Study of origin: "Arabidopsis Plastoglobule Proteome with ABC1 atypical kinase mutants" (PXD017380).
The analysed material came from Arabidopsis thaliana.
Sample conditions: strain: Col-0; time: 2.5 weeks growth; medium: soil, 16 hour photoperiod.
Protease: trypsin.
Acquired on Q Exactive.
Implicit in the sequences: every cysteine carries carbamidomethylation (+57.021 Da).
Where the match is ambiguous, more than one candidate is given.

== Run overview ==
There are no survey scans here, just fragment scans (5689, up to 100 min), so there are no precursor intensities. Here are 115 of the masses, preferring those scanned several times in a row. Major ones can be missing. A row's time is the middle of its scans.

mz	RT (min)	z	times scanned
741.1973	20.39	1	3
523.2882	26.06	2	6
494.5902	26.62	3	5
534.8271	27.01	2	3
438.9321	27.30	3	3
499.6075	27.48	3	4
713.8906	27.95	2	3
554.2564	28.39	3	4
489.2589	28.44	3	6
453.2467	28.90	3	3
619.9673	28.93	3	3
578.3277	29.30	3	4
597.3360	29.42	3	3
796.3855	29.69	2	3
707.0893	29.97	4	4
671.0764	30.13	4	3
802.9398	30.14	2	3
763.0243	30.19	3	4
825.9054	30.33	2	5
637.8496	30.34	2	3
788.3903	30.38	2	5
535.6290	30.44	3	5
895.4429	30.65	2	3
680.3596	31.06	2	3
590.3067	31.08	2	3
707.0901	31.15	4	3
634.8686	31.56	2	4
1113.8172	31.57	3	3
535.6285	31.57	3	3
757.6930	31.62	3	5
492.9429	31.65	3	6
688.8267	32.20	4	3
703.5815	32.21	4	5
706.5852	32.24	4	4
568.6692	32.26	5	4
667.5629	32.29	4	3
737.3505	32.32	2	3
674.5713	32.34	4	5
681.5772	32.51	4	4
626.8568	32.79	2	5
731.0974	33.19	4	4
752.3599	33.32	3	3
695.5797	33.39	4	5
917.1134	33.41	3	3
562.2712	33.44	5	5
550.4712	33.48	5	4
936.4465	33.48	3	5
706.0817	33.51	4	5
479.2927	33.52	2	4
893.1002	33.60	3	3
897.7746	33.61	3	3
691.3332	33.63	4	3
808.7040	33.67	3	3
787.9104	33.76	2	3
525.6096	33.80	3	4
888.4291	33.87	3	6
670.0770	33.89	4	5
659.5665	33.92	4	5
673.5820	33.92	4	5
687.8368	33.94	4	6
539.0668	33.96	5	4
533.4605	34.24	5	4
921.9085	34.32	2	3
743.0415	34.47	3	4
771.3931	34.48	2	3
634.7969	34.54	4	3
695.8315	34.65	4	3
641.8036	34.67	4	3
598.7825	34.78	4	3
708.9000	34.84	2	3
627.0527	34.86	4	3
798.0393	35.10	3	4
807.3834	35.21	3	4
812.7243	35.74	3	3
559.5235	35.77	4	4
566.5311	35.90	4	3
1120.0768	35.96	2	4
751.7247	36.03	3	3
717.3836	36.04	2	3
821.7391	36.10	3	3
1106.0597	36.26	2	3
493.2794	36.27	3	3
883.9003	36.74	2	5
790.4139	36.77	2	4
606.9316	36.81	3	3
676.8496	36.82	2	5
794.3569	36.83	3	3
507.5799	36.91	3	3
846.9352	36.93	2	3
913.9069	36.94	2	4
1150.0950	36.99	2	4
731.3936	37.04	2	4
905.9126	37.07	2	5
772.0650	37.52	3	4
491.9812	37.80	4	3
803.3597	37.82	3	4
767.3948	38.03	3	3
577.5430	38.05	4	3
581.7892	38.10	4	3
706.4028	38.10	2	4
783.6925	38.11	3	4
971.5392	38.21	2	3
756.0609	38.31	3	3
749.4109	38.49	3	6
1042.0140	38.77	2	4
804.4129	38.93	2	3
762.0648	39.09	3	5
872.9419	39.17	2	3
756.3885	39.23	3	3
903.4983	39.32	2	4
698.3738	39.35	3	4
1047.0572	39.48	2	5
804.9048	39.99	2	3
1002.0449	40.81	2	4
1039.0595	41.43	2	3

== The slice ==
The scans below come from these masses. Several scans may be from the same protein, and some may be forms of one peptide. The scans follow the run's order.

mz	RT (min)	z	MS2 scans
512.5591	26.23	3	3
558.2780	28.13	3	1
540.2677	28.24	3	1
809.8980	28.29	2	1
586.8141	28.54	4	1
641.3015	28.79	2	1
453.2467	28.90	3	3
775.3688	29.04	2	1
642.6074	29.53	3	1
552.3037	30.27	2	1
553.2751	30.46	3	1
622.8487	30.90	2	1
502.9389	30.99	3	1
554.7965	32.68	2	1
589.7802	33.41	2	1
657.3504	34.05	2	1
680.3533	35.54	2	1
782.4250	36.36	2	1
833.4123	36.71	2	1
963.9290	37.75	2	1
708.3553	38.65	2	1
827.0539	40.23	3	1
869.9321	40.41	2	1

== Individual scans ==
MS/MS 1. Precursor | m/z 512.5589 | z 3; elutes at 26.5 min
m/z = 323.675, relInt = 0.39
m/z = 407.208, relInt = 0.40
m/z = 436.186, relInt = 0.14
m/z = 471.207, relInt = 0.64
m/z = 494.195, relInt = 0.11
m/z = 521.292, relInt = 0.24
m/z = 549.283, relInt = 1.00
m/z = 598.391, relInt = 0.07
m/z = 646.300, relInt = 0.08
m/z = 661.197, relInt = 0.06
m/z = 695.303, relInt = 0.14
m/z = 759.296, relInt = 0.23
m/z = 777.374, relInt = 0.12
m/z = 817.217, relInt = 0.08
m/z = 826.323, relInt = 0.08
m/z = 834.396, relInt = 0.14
Interpretation: SGHPGLPMGCAPMSH (high)
Source protein: Transketolase-2, chloroplastic (TKL-2, F4IW47)
Peaks accounted for: 471.207 -> y4; 759.296 -> y7; 494.195 -> y9^2; 436.186 -> b5; 549.283 -> b6; 323.675 -> b7^2; 777.374 -> b8; 834.396 -> b9

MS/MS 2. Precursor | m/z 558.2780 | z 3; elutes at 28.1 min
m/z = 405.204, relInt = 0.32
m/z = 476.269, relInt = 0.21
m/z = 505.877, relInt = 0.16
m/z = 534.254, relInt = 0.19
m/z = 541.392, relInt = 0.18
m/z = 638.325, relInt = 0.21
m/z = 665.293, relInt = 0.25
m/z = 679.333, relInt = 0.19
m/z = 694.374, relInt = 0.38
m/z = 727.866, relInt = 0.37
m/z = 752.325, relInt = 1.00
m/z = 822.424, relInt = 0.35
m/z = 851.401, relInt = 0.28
Interpretation: FAPHIQQVSMESNGK (very high)
Source protein: Glucose-6-phosphate isomerase, cytosolic (PGIC, P34795)
Peaks accounted for: 405.204 -> y4; 534.254 -> y5; 665.293 -> y6; 752.325 -> y7; 851.401 -> y8; 679.333 -> y12^2; 727.866 -> y13^2; 694.374 -> b6; 822.424 -> b7

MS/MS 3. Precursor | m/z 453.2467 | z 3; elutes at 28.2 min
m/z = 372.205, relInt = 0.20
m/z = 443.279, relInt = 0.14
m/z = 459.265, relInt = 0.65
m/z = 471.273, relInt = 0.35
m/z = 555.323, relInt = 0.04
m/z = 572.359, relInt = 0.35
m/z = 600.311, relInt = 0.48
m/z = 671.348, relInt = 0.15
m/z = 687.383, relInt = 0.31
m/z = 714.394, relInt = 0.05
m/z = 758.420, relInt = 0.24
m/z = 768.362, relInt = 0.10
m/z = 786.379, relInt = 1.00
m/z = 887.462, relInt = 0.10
Interpretation: RQSVEADINGLR (very high)
Source protein: Keratin, type I cytoskeletal 10 (KRT10, P13645, Homo sapiens) (or a close relative), a common contaminant
Peaks accounted for: 459.265 -> y4; 572.359 -> y5; 687.383 -> y6; 758.420 -> y7; 887.462 -> y8; 372.205 -> b3; 471.273 -> b4; 600.311 -> b5; 671.348 -> b6; 786.379 -> b7; 555.323 -> y5-NH3; 768.362 -> b7-H2O; 443.279 -> a4

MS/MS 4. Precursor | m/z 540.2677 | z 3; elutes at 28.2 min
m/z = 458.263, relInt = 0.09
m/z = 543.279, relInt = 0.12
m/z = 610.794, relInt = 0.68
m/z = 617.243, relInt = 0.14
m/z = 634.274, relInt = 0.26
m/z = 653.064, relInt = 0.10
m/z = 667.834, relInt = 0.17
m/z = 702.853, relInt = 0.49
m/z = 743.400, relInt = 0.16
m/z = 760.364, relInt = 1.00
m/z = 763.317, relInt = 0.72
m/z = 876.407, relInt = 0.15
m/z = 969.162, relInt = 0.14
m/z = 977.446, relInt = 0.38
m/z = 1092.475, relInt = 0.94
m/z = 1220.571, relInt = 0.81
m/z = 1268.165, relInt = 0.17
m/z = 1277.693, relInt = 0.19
Interpretation: VDAIKDTLENDEEK (very high)
Source protein: Chaperonin 60 subunit beta 2, chloroplastic (CPN60B2, Q9LJE4)
Peaks accounted for: 634.274 -> y5; 763.317 -> y6; 876.407 -> y7; 977.446 -> y8; 1092.475 -> y9; 1220.571 -> y10; 610.794 -> y10^2; 702.853 -> y12^2; 760.364 -> y13^2; 743.400 -> b7; 617.243 -> y5-NH3; 458.263 -> IKDT internal

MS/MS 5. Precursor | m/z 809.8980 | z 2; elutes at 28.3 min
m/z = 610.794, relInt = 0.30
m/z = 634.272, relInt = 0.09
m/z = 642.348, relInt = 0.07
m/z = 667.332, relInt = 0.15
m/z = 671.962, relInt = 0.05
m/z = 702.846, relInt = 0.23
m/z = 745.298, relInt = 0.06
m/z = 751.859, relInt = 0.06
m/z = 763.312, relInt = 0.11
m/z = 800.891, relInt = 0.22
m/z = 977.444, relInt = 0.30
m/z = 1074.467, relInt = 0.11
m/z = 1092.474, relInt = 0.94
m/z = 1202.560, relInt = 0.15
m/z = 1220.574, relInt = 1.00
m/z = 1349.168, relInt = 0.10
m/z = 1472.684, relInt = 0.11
The same neutral mass as scan 4, at another charge and at about the same time. The peaks in common include that scan's y5, y6, y8, y9, y10, y10^2 and y12^2.
Interpretation: VDAIKDTLENDEEK (very high)
Source protein: Chaperonin 60 subunit beta 2, chloroplastic (CPN60B2, Q9LJE4)
Peaks accounted for: 634.272 -> y5; 763.312 -> y6; 977.444 -> y8; 1092.474 -> y9; 1220.574 -> y10; 610.794 -> y10^2; 667.332 -> y11^2; 702.846 -> y12^2; 642.348 -> b6; 1472.684 -> b13; 745.298 -> y6-H2O; 1074.467 -> y9-H2O; 1202.560 -> y10-H2O; 751.859 -> y13-NH3^2; 800.891 -> p-H2O^2

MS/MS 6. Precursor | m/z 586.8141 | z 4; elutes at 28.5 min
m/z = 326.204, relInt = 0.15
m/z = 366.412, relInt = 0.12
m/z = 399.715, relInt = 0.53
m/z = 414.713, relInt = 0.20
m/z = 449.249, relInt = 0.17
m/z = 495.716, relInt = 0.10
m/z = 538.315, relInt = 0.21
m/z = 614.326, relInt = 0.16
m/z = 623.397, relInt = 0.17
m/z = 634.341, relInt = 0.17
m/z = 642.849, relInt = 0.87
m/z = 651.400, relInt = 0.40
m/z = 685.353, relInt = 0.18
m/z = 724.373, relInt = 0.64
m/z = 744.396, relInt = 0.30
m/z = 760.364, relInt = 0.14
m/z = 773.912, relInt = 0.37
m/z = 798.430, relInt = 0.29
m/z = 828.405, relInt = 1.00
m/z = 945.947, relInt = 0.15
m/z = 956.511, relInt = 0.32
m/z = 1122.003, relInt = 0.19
Interpretation: LNRPGIM(+15.99)VYGGTIKPGHFQDK (high)
Source protein: Dihydroxy-acid dehydratase, chloroplastic (DHAD, Q9LIR4)
Peaks accounted for: 828.405 -> y7; 414.713 -> y7^2; 956.511 -> y8; 614.326 -> y11^2; 642.849 -> y12^2; 724.373 -> y13^2; 773.912 -> y14^2; 744.396 -> y20^3; 538.315 -> b5; 651.400 -> b6; 326.204 -> b6^2; 798.430 -> b7; 399.715 -> b7^2; 449.249 -> b8^2; 634.341 -> y12-NH3^2

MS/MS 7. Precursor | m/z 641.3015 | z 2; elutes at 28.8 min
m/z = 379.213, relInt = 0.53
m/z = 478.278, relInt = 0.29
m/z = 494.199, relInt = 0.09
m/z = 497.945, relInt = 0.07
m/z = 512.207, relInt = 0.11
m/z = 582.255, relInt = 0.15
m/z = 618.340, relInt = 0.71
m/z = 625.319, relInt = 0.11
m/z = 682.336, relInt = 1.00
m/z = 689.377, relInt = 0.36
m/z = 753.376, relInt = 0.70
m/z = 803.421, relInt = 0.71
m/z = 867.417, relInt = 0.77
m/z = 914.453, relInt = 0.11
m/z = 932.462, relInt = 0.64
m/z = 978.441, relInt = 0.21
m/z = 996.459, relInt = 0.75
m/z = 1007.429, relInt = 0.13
Interpretation: EGVENAGM(+15.99)VGFR (very high)
Source protein: Dihydroxy-acid dehydratase, chloroplastic (DHAD, Q9LIR4)
Peaks accounted for: 379.213 -> y3; 478.278 -> y4; 625.319 -> y5; 682.336 -> y6; 753.376 -> y7; 867.417 -> y8; 996.459 -> y9; 618.340 -> y6-CH4SO; 689.377 -> y7-CH4SO; 803.421 -> y8-CH4SO; 932.462 -> y9-CH4SO; 978.441 -> y9-H2O; 512.207 -> b5-NH3; 582.255 -> b6-H2O

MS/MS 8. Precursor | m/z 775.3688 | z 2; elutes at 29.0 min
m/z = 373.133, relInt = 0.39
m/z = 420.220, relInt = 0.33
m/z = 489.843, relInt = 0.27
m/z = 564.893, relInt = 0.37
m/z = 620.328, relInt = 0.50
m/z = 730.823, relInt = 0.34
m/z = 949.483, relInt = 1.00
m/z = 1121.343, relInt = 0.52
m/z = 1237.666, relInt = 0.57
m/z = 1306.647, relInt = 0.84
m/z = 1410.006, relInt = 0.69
Interpretation: NEEEVETVSIGSEK (high)
Source protein: Alkaline/neutral invertase A, mitochondrial (INVA, Q9FXA8)
Peaks accounted for: 620.328 -> y6; 949.483 -> y9; 1306.647 -> y12; 373.133 -> b3

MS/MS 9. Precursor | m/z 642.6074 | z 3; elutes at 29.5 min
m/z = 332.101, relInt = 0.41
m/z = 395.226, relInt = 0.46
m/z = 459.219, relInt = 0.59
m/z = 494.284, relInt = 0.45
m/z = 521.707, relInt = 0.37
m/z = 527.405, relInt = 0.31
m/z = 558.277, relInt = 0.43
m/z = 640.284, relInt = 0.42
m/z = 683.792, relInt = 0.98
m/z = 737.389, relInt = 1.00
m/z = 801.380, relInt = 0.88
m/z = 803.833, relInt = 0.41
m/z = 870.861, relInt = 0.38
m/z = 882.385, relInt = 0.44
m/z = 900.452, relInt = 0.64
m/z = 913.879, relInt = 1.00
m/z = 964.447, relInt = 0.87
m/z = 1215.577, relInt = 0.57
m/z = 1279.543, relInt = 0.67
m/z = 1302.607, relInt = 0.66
Interpretation: VSDEESGEEYGWVHM(+15.99)R (high)
Source protein: phosphoglucomutase (alpha-D-glucose-1,6-bisphosphate-dependent) (AT9943_LOCUS5174, A0A7G2E3S3)
Peaks accounted for: 459.219 -> y3; 558.277 -> y4; 801.380 -> y6; 964.447 -> y7; 1279.543 -> y10; 640.284 -> y10^2; 683.792 -> y11^2; 913.879 -> y15^2; 494.284 -> y4-CH4SO; 900.452 -> y7-CH4SO; 803.833 -> y13-H2O^2

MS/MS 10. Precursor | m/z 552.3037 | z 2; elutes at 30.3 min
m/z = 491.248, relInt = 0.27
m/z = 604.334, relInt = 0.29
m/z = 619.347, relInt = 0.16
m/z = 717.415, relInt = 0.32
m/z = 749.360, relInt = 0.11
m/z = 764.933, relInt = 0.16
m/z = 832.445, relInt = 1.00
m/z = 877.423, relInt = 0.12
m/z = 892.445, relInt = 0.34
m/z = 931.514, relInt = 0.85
Interpretation: TAVDLINETK (very high)
Source protein: 5-methyltetrahydropteroyltriglutamate--homocysteine methyltransferase 1 (MS1, O50008) (or a close relative)
Peaks accounted for: 491.248 -> y4; 604.334 -> y5; 717.415 -> y6; 832.445 -> y7; 931.514 -> y8

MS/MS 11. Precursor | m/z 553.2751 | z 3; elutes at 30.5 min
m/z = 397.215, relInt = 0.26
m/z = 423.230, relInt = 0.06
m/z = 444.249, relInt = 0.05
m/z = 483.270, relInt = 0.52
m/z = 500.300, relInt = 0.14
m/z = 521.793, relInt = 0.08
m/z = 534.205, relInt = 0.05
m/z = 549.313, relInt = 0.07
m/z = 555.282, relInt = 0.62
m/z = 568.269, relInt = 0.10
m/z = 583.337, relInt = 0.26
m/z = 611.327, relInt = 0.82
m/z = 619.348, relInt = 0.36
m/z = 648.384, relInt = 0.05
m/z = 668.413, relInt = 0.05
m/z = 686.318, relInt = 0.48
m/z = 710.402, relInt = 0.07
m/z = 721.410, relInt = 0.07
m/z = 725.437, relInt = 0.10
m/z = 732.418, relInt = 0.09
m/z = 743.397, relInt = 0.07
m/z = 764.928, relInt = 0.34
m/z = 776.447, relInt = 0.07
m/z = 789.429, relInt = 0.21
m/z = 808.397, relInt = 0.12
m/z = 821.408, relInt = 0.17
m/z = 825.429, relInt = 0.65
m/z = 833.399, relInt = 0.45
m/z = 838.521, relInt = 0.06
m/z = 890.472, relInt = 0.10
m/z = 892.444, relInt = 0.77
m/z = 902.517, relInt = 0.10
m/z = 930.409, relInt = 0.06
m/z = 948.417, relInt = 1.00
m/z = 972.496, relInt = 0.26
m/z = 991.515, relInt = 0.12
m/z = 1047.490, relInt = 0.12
Interpretation: TRPQQVDFMSAYSK (very high)
Source protein: phosphoglucomutase (alpha-D-glucose-1,6-bisphosphate-dependent) (AT9943_LOCUS5174, A0A7G2E3S3)
Peaks accounted for: 397.215 -> y3; 555.282 -> y5; 686.318 -> y6; 833.399 -> y7; 948.417 -> y8; 1047.490 -> y9; 483.270 -> b4; 611.327 -> b5; 710.402 -> b6; 825.429 -> b7; 972.496 -> b8; 930.409 -> y8-H2O; 808.397 -> b7-NH3; 583.337 -> a5

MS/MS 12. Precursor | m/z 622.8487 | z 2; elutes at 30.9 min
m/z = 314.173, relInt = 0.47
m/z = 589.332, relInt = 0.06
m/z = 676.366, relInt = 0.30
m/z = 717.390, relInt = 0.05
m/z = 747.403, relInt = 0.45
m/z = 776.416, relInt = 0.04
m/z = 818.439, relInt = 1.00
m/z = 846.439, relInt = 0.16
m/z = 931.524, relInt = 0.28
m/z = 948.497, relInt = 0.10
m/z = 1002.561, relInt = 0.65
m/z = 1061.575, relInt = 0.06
Interpretation: LEAIAASTIAER (very high)
Source protein: AAA+ ATPase domain-containing protein (AXX17_At1g67380, A0A178W8K7)
Peaks accounted for: 589.332 -> y5; 676.366 -> y6; 747.403 -> y7; 818.439 -> y8; 931.524 -> y9; 1002.561 -> y10; 314.173 -> b3

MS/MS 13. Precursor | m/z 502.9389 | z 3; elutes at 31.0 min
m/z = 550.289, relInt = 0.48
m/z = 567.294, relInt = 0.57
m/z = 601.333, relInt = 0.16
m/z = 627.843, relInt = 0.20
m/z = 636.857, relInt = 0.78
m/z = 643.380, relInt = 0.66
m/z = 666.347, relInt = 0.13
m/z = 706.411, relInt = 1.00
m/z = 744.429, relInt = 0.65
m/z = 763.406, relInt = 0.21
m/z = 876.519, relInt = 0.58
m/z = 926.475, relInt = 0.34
Interpretation: SFATSHGIPVYVTK (high)
Source protein: AAA+ ATPase domain-containing protein (AXX17_At1g67380, A0A178W8K7)
Peaks accounted for: 706.411 -> y6; 876.519 -> y8; 601.333 -> y11^2; 636.857 -> y12^2; 627.843 -> y12-H2O^2

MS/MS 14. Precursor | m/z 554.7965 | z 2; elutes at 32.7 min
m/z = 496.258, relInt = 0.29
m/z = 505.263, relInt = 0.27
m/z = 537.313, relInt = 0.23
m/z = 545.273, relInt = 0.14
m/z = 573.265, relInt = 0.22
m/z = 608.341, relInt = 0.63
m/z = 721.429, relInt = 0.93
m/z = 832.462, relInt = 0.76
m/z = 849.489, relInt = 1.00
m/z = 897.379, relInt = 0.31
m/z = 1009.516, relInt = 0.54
Interpretation: VCQLANYLK (very high)
Source protein: Acetyl-coenzyme A synthetase, chloroplastic/glyoxysomal (ACS, B9DGD6)
Peaks accounted for: 537.313 -> y4; 608.341 -> y5; 721.429 -> y6; 849.489 -> y7; 1009.516 -> y8; 505.263 -> y8^2; 832.462 -> y7-NH3

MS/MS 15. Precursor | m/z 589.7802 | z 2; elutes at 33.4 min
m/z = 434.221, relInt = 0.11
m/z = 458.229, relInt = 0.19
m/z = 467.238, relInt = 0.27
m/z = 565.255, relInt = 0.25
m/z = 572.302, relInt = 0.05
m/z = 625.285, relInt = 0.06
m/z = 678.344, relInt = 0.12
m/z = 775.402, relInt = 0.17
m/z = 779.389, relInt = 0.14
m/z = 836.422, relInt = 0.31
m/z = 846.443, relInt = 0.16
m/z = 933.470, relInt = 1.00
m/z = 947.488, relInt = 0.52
Interpretation: NMPGTIMAMGR (very high)
Source protein: Dihydroxy-acid dehydratase, chloroplastic (DHAD, Q9LIR4)
Peaks accounted for: 434.221 -> y4; 565.255 -> y5; 678.344 -> y6; 779.389 -> y7; 836.422 -> y8; 933.470 -> y9; 467.238 -> y9^2; 458.229 -> y9-H2O^2

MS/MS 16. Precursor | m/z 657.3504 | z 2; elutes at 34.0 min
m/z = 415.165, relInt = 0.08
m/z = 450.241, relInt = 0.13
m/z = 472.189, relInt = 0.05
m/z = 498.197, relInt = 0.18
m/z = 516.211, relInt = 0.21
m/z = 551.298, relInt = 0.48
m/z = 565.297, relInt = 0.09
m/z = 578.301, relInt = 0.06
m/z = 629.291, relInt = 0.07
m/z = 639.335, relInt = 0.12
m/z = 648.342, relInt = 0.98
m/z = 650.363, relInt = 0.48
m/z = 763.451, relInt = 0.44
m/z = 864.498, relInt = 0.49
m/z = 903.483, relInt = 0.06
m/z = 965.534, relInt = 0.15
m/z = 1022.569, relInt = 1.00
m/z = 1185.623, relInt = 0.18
Interpretation: QYGTTLVTGFAR (very high)
Source protein: Methylcrotonoyl-CoA carboxylase beta chain, mitochondrial (MCCB, Q9LDD8)
Peaks accounted for: 450.241 -> y4; 551.298 -> y5; 650.363 -> y6; 763.451 -> y7; 864.498 -> y8; 965.534 -> y9; 1022.569 -> y10; 1185.623 -> y11; 648.342 -> p-H2O^2

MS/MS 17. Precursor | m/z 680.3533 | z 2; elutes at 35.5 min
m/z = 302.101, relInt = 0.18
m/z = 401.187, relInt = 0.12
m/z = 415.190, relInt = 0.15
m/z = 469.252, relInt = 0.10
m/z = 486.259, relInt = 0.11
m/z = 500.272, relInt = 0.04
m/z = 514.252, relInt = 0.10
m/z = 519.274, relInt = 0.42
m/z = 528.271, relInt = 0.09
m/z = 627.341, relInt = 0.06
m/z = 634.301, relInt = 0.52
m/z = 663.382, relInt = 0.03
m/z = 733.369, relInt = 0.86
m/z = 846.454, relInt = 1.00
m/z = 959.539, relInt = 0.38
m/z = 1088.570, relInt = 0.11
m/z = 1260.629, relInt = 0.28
Interpretation: VGDELLVDGGMVR (very high)
Source protein: Plastidial pyruvate kinase 1, chloroplastic (PKP1, Q9LIK0)
Peaks accounted for: 519.274 -> y5; 634.301 -> y6; 733.369 -> y7; 846.454 -> y8; 959.539 -> y9; 1260.629 -> y12; 514.252 -> b5; 627.341 -> b6; 486.259 -> a5; 302.101 -> GDE internal

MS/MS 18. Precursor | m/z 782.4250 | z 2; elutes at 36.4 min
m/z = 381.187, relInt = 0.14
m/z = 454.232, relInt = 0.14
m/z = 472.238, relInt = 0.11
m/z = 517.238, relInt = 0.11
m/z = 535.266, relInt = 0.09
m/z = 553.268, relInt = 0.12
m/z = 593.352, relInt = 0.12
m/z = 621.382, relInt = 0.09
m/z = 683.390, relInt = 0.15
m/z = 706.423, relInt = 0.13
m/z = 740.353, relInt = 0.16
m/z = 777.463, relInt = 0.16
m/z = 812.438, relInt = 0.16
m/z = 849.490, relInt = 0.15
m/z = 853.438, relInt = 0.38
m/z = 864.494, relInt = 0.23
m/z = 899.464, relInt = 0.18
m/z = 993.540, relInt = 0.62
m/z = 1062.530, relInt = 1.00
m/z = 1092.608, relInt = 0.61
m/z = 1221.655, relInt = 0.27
Interpretation: IGTAEVESALVLHPQ (very high)
Source protein: Acetyl-coenzyme A synthetase, chloroplastic/glyoxysomal (ACS, B9DGD6)
Peaks accounted for: 381.187 -> y3; 593.352 -> y5; 706.423 -> y6; 777.463 -> y7; 864.494 -> y8; 993.540 -> y9; 1092.608 -> y10; 1221.655 -> y11; 472.238 -> b5; 454.232 -> b5-H2O

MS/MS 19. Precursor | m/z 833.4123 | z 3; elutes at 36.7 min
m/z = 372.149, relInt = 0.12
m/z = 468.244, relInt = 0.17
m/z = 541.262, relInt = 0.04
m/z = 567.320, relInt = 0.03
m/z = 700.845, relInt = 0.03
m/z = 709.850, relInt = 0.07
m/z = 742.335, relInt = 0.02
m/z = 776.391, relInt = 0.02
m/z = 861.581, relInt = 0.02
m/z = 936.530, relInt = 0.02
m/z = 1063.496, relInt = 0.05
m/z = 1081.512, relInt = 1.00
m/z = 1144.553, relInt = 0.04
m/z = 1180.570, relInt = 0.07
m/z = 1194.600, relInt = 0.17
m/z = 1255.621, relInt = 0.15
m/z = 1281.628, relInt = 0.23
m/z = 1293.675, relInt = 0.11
Interpretation: MGVINVQGSPSFSIHSSESNLRK + an aluminium ion in place of three protons (+23.958 Da) (site open) (very low)
Source protein: Histidinol-phosphate aminotransferase 1, chloroplastic (HISN6A, B9DHD3), if the peptide is right
Peaks accounted for: 1081.512 -> y9; 541.262 -> y9^2; 1194.600 -> y10; 1281.628 -> y11; 1063.496 -> y9-H2O

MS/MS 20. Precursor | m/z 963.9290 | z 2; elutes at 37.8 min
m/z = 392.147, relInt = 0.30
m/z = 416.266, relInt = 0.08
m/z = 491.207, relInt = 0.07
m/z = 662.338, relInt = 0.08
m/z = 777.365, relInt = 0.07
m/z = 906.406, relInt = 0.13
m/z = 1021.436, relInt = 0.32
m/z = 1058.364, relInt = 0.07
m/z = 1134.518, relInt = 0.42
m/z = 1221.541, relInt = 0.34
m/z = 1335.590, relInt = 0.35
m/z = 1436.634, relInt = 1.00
Interpretation: FDEVTNSLDEDMDQIR (very high)
Source protein: phosphoglucomutase (alpha-D-glucose-1,6-bisphosphate-dependent) (AT9943_LOCUS5174, A0A7G2E3S3)
Peaks accounted for: 416.266 -> y3; 662.338 -> y5; 777.365 -> y6; 1134.518 -> y9; 1221.541 -> y10; 1335.590 -> y11; 1436.634 -> y12; 392.147 -> b3; 491.207 -> b4; 906.406 -> b8; 1021.436 -> b9

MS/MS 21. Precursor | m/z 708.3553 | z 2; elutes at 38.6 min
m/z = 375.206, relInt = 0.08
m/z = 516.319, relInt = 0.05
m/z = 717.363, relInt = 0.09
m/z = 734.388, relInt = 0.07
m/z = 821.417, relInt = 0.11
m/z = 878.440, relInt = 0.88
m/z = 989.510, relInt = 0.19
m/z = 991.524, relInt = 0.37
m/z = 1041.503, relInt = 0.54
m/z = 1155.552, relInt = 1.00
Interpretation: LFNYGSW(+31.99)EVLR (high)
Source protein: 1,4-alpha-glucan-branching enzyme 2-2, chloroplastic/amyloplastic (SBE2.2, Q9LZS3) (or a close relative)
Peaks accounted for: 516.319 -> y4; 734.388 -> y5; 821.417 -> y6; 878.440 -> y7; 1041.503 -> y8; 1155.552 -> y9; 375.206 -> b3; 717.363 -> y5-NH3

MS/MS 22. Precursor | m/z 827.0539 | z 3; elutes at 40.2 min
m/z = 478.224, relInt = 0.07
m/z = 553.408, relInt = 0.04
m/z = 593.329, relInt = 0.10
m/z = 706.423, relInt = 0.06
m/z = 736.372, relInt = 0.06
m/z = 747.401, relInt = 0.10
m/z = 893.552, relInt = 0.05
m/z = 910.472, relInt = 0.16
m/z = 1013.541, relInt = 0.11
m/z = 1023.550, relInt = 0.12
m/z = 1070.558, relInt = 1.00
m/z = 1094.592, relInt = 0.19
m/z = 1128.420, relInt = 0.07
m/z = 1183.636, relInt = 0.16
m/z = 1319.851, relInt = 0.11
Interpretation: AFTADESSGM(+15.99)DPAIGGSYLGFIEK (high)
Source protein: Isoamylase 3, chloroplastic (ISA3, Q9M0S5)
Peaks accounted for: 593.329 -> y5; 706.423 -> y6; 1013.541 -> y9; 1070.558 -> y10; 1183.636 -> y11; 1128.420 -> b11
Likely co-fragmented peptide: FGPEQALYATAESLR (2+), giving 747.401 -> y7; 910.472 -> y8; 1023.550 -> y9; 1094.592 -> y10

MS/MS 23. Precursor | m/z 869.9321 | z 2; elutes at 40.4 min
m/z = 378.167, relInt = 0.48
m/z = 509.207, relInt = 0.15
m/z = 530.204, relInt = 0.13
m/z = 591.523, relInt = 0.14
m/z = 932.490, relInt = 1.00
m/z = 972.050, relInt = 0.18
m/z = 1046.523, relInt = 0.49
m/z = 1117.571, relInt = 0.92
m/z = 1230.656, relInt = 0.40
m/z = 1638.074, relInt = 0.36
Interpretation: YVDMIANPEVADVFR (high)
Source protein: Lysine--tRNA ligase, chloroplastic/mitochondrial (OVA5, Q9LJE2)
Peaks accounted for: 932.490 -> y8; 1046.523 -> y9; 1117.571 -> y10; 1230.656 -> y11; 378.167 -> b3; 509.207 -> b4

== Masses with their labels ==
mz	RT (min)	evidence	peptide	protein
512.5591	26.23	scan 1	SGHPGLPMGCAPMSH	TKL-2
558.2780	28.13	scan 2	FAPHIQQVSMESNGK	PGIC
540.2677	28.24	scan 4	VDAIKDTLENDEEK	CPN60B2
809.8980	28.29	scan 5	VDAIKDTLENDEEK	CPN60B2
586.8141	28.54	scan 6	LNRPGIM(+15.99)VYGGTIKPGHFQDK	DHAD
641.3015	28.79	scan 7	EGVENAGM(+15.99)VGFR	DHAD
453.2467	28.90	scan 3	RQSVEADINGLR	KRT10 of Homo sapiens (or a close relative), a contaminant
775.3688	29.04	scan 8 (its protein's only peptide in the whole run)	NEEEVETVSIGSEK	INVA (rests on one peptide)
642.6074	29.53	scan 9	VSDEESGEEYGWVHM(+15.99)R	phosphoglucomutase (alpha-D-glucose-1,6-bisphosphate-dependent) (A0A7G2E3S3)
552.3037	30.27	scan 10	TAVDLINETK	MS1 (or a close relative)
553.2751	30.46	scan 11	TRPQQVDFMSAYSK	phosphoglucomutase (alpha-D-glucose-1,6-bisphosphate-dependent) (A0A7G2E3S3)
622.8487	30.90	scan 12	LEAIAASTIAER	AAA+ ATPase domain-containing protein (A0A178W8K7)
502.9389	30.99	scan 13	SFATSHGIPVYVTK	AAA+ ATPase domain-containing protein (A0A178W8K7)
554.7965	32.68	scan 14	VCQLANYLK	ACS
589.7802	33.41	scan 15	NMPGTIMAMGR	DHAD
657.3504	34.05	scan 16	QYGTTLVTGFAR	MCCB
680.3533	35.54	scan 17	VGDELLVDGGMVR	PKP1
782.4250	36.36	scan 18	IGTAEVESALVLHPQ	ACS
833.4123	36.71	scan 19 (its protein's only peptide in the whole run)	MGVINVQGSPSFSIHSSESNLRK with an aluminium ion in place of three protons (+23.958 Da); the site is not settled (only a guess)	HISN6A, if the peptide is right (rests on one peptide)
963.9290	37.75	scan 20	FDEVTNSLDEDMDQIR	phosphoglucomutase (alpha-D-glucose-1,6-bisphosphate-dependent) (A0A7G2E3S3)
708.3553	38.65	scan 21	LFNYGSW(+31.99)EVLR	SBE2.2 (or a close relative)
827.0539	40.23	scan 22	AFTADESSGM(+15.99)DPAIGGSYLGFIEK	ISA3
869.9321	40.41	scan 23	YVDMIANPEVADVFR	OVA5

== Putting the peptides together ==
- Scans 6, 7 and 15: 3 peptides of Dihydroxy-acid dehydratase, chloroplastic (DHAD, Q9LIR4). These scans cover residues 113-124 and 176-207 of its 608 residues.
- Scans 9, 11 and 20: 3 peptides of phosphoglucomutase (alpha-D-glucose-1,6-bisphosphate-dependent) (AT9943_LOCUS5174, A0A7G2E3S3). These scans cover residues 224-239, 397-410 and 714-729 of its 783 residues.
- Scans 12 and 13: 2 peptides of AAA+ ATPase domain-containing protein (AXX17_At1g67380, A0A178W8K7). These scans cover residues 295-306 and 514-527 of its 673 residues.
- Scans 14 and 18: 2 peptides of Acetyl-coenzyme A synthetase, chloroplastic/glyoxysomal (ACS, B9DGD6). These scans cover residues 207-215 and 623-637 of its 743 residues.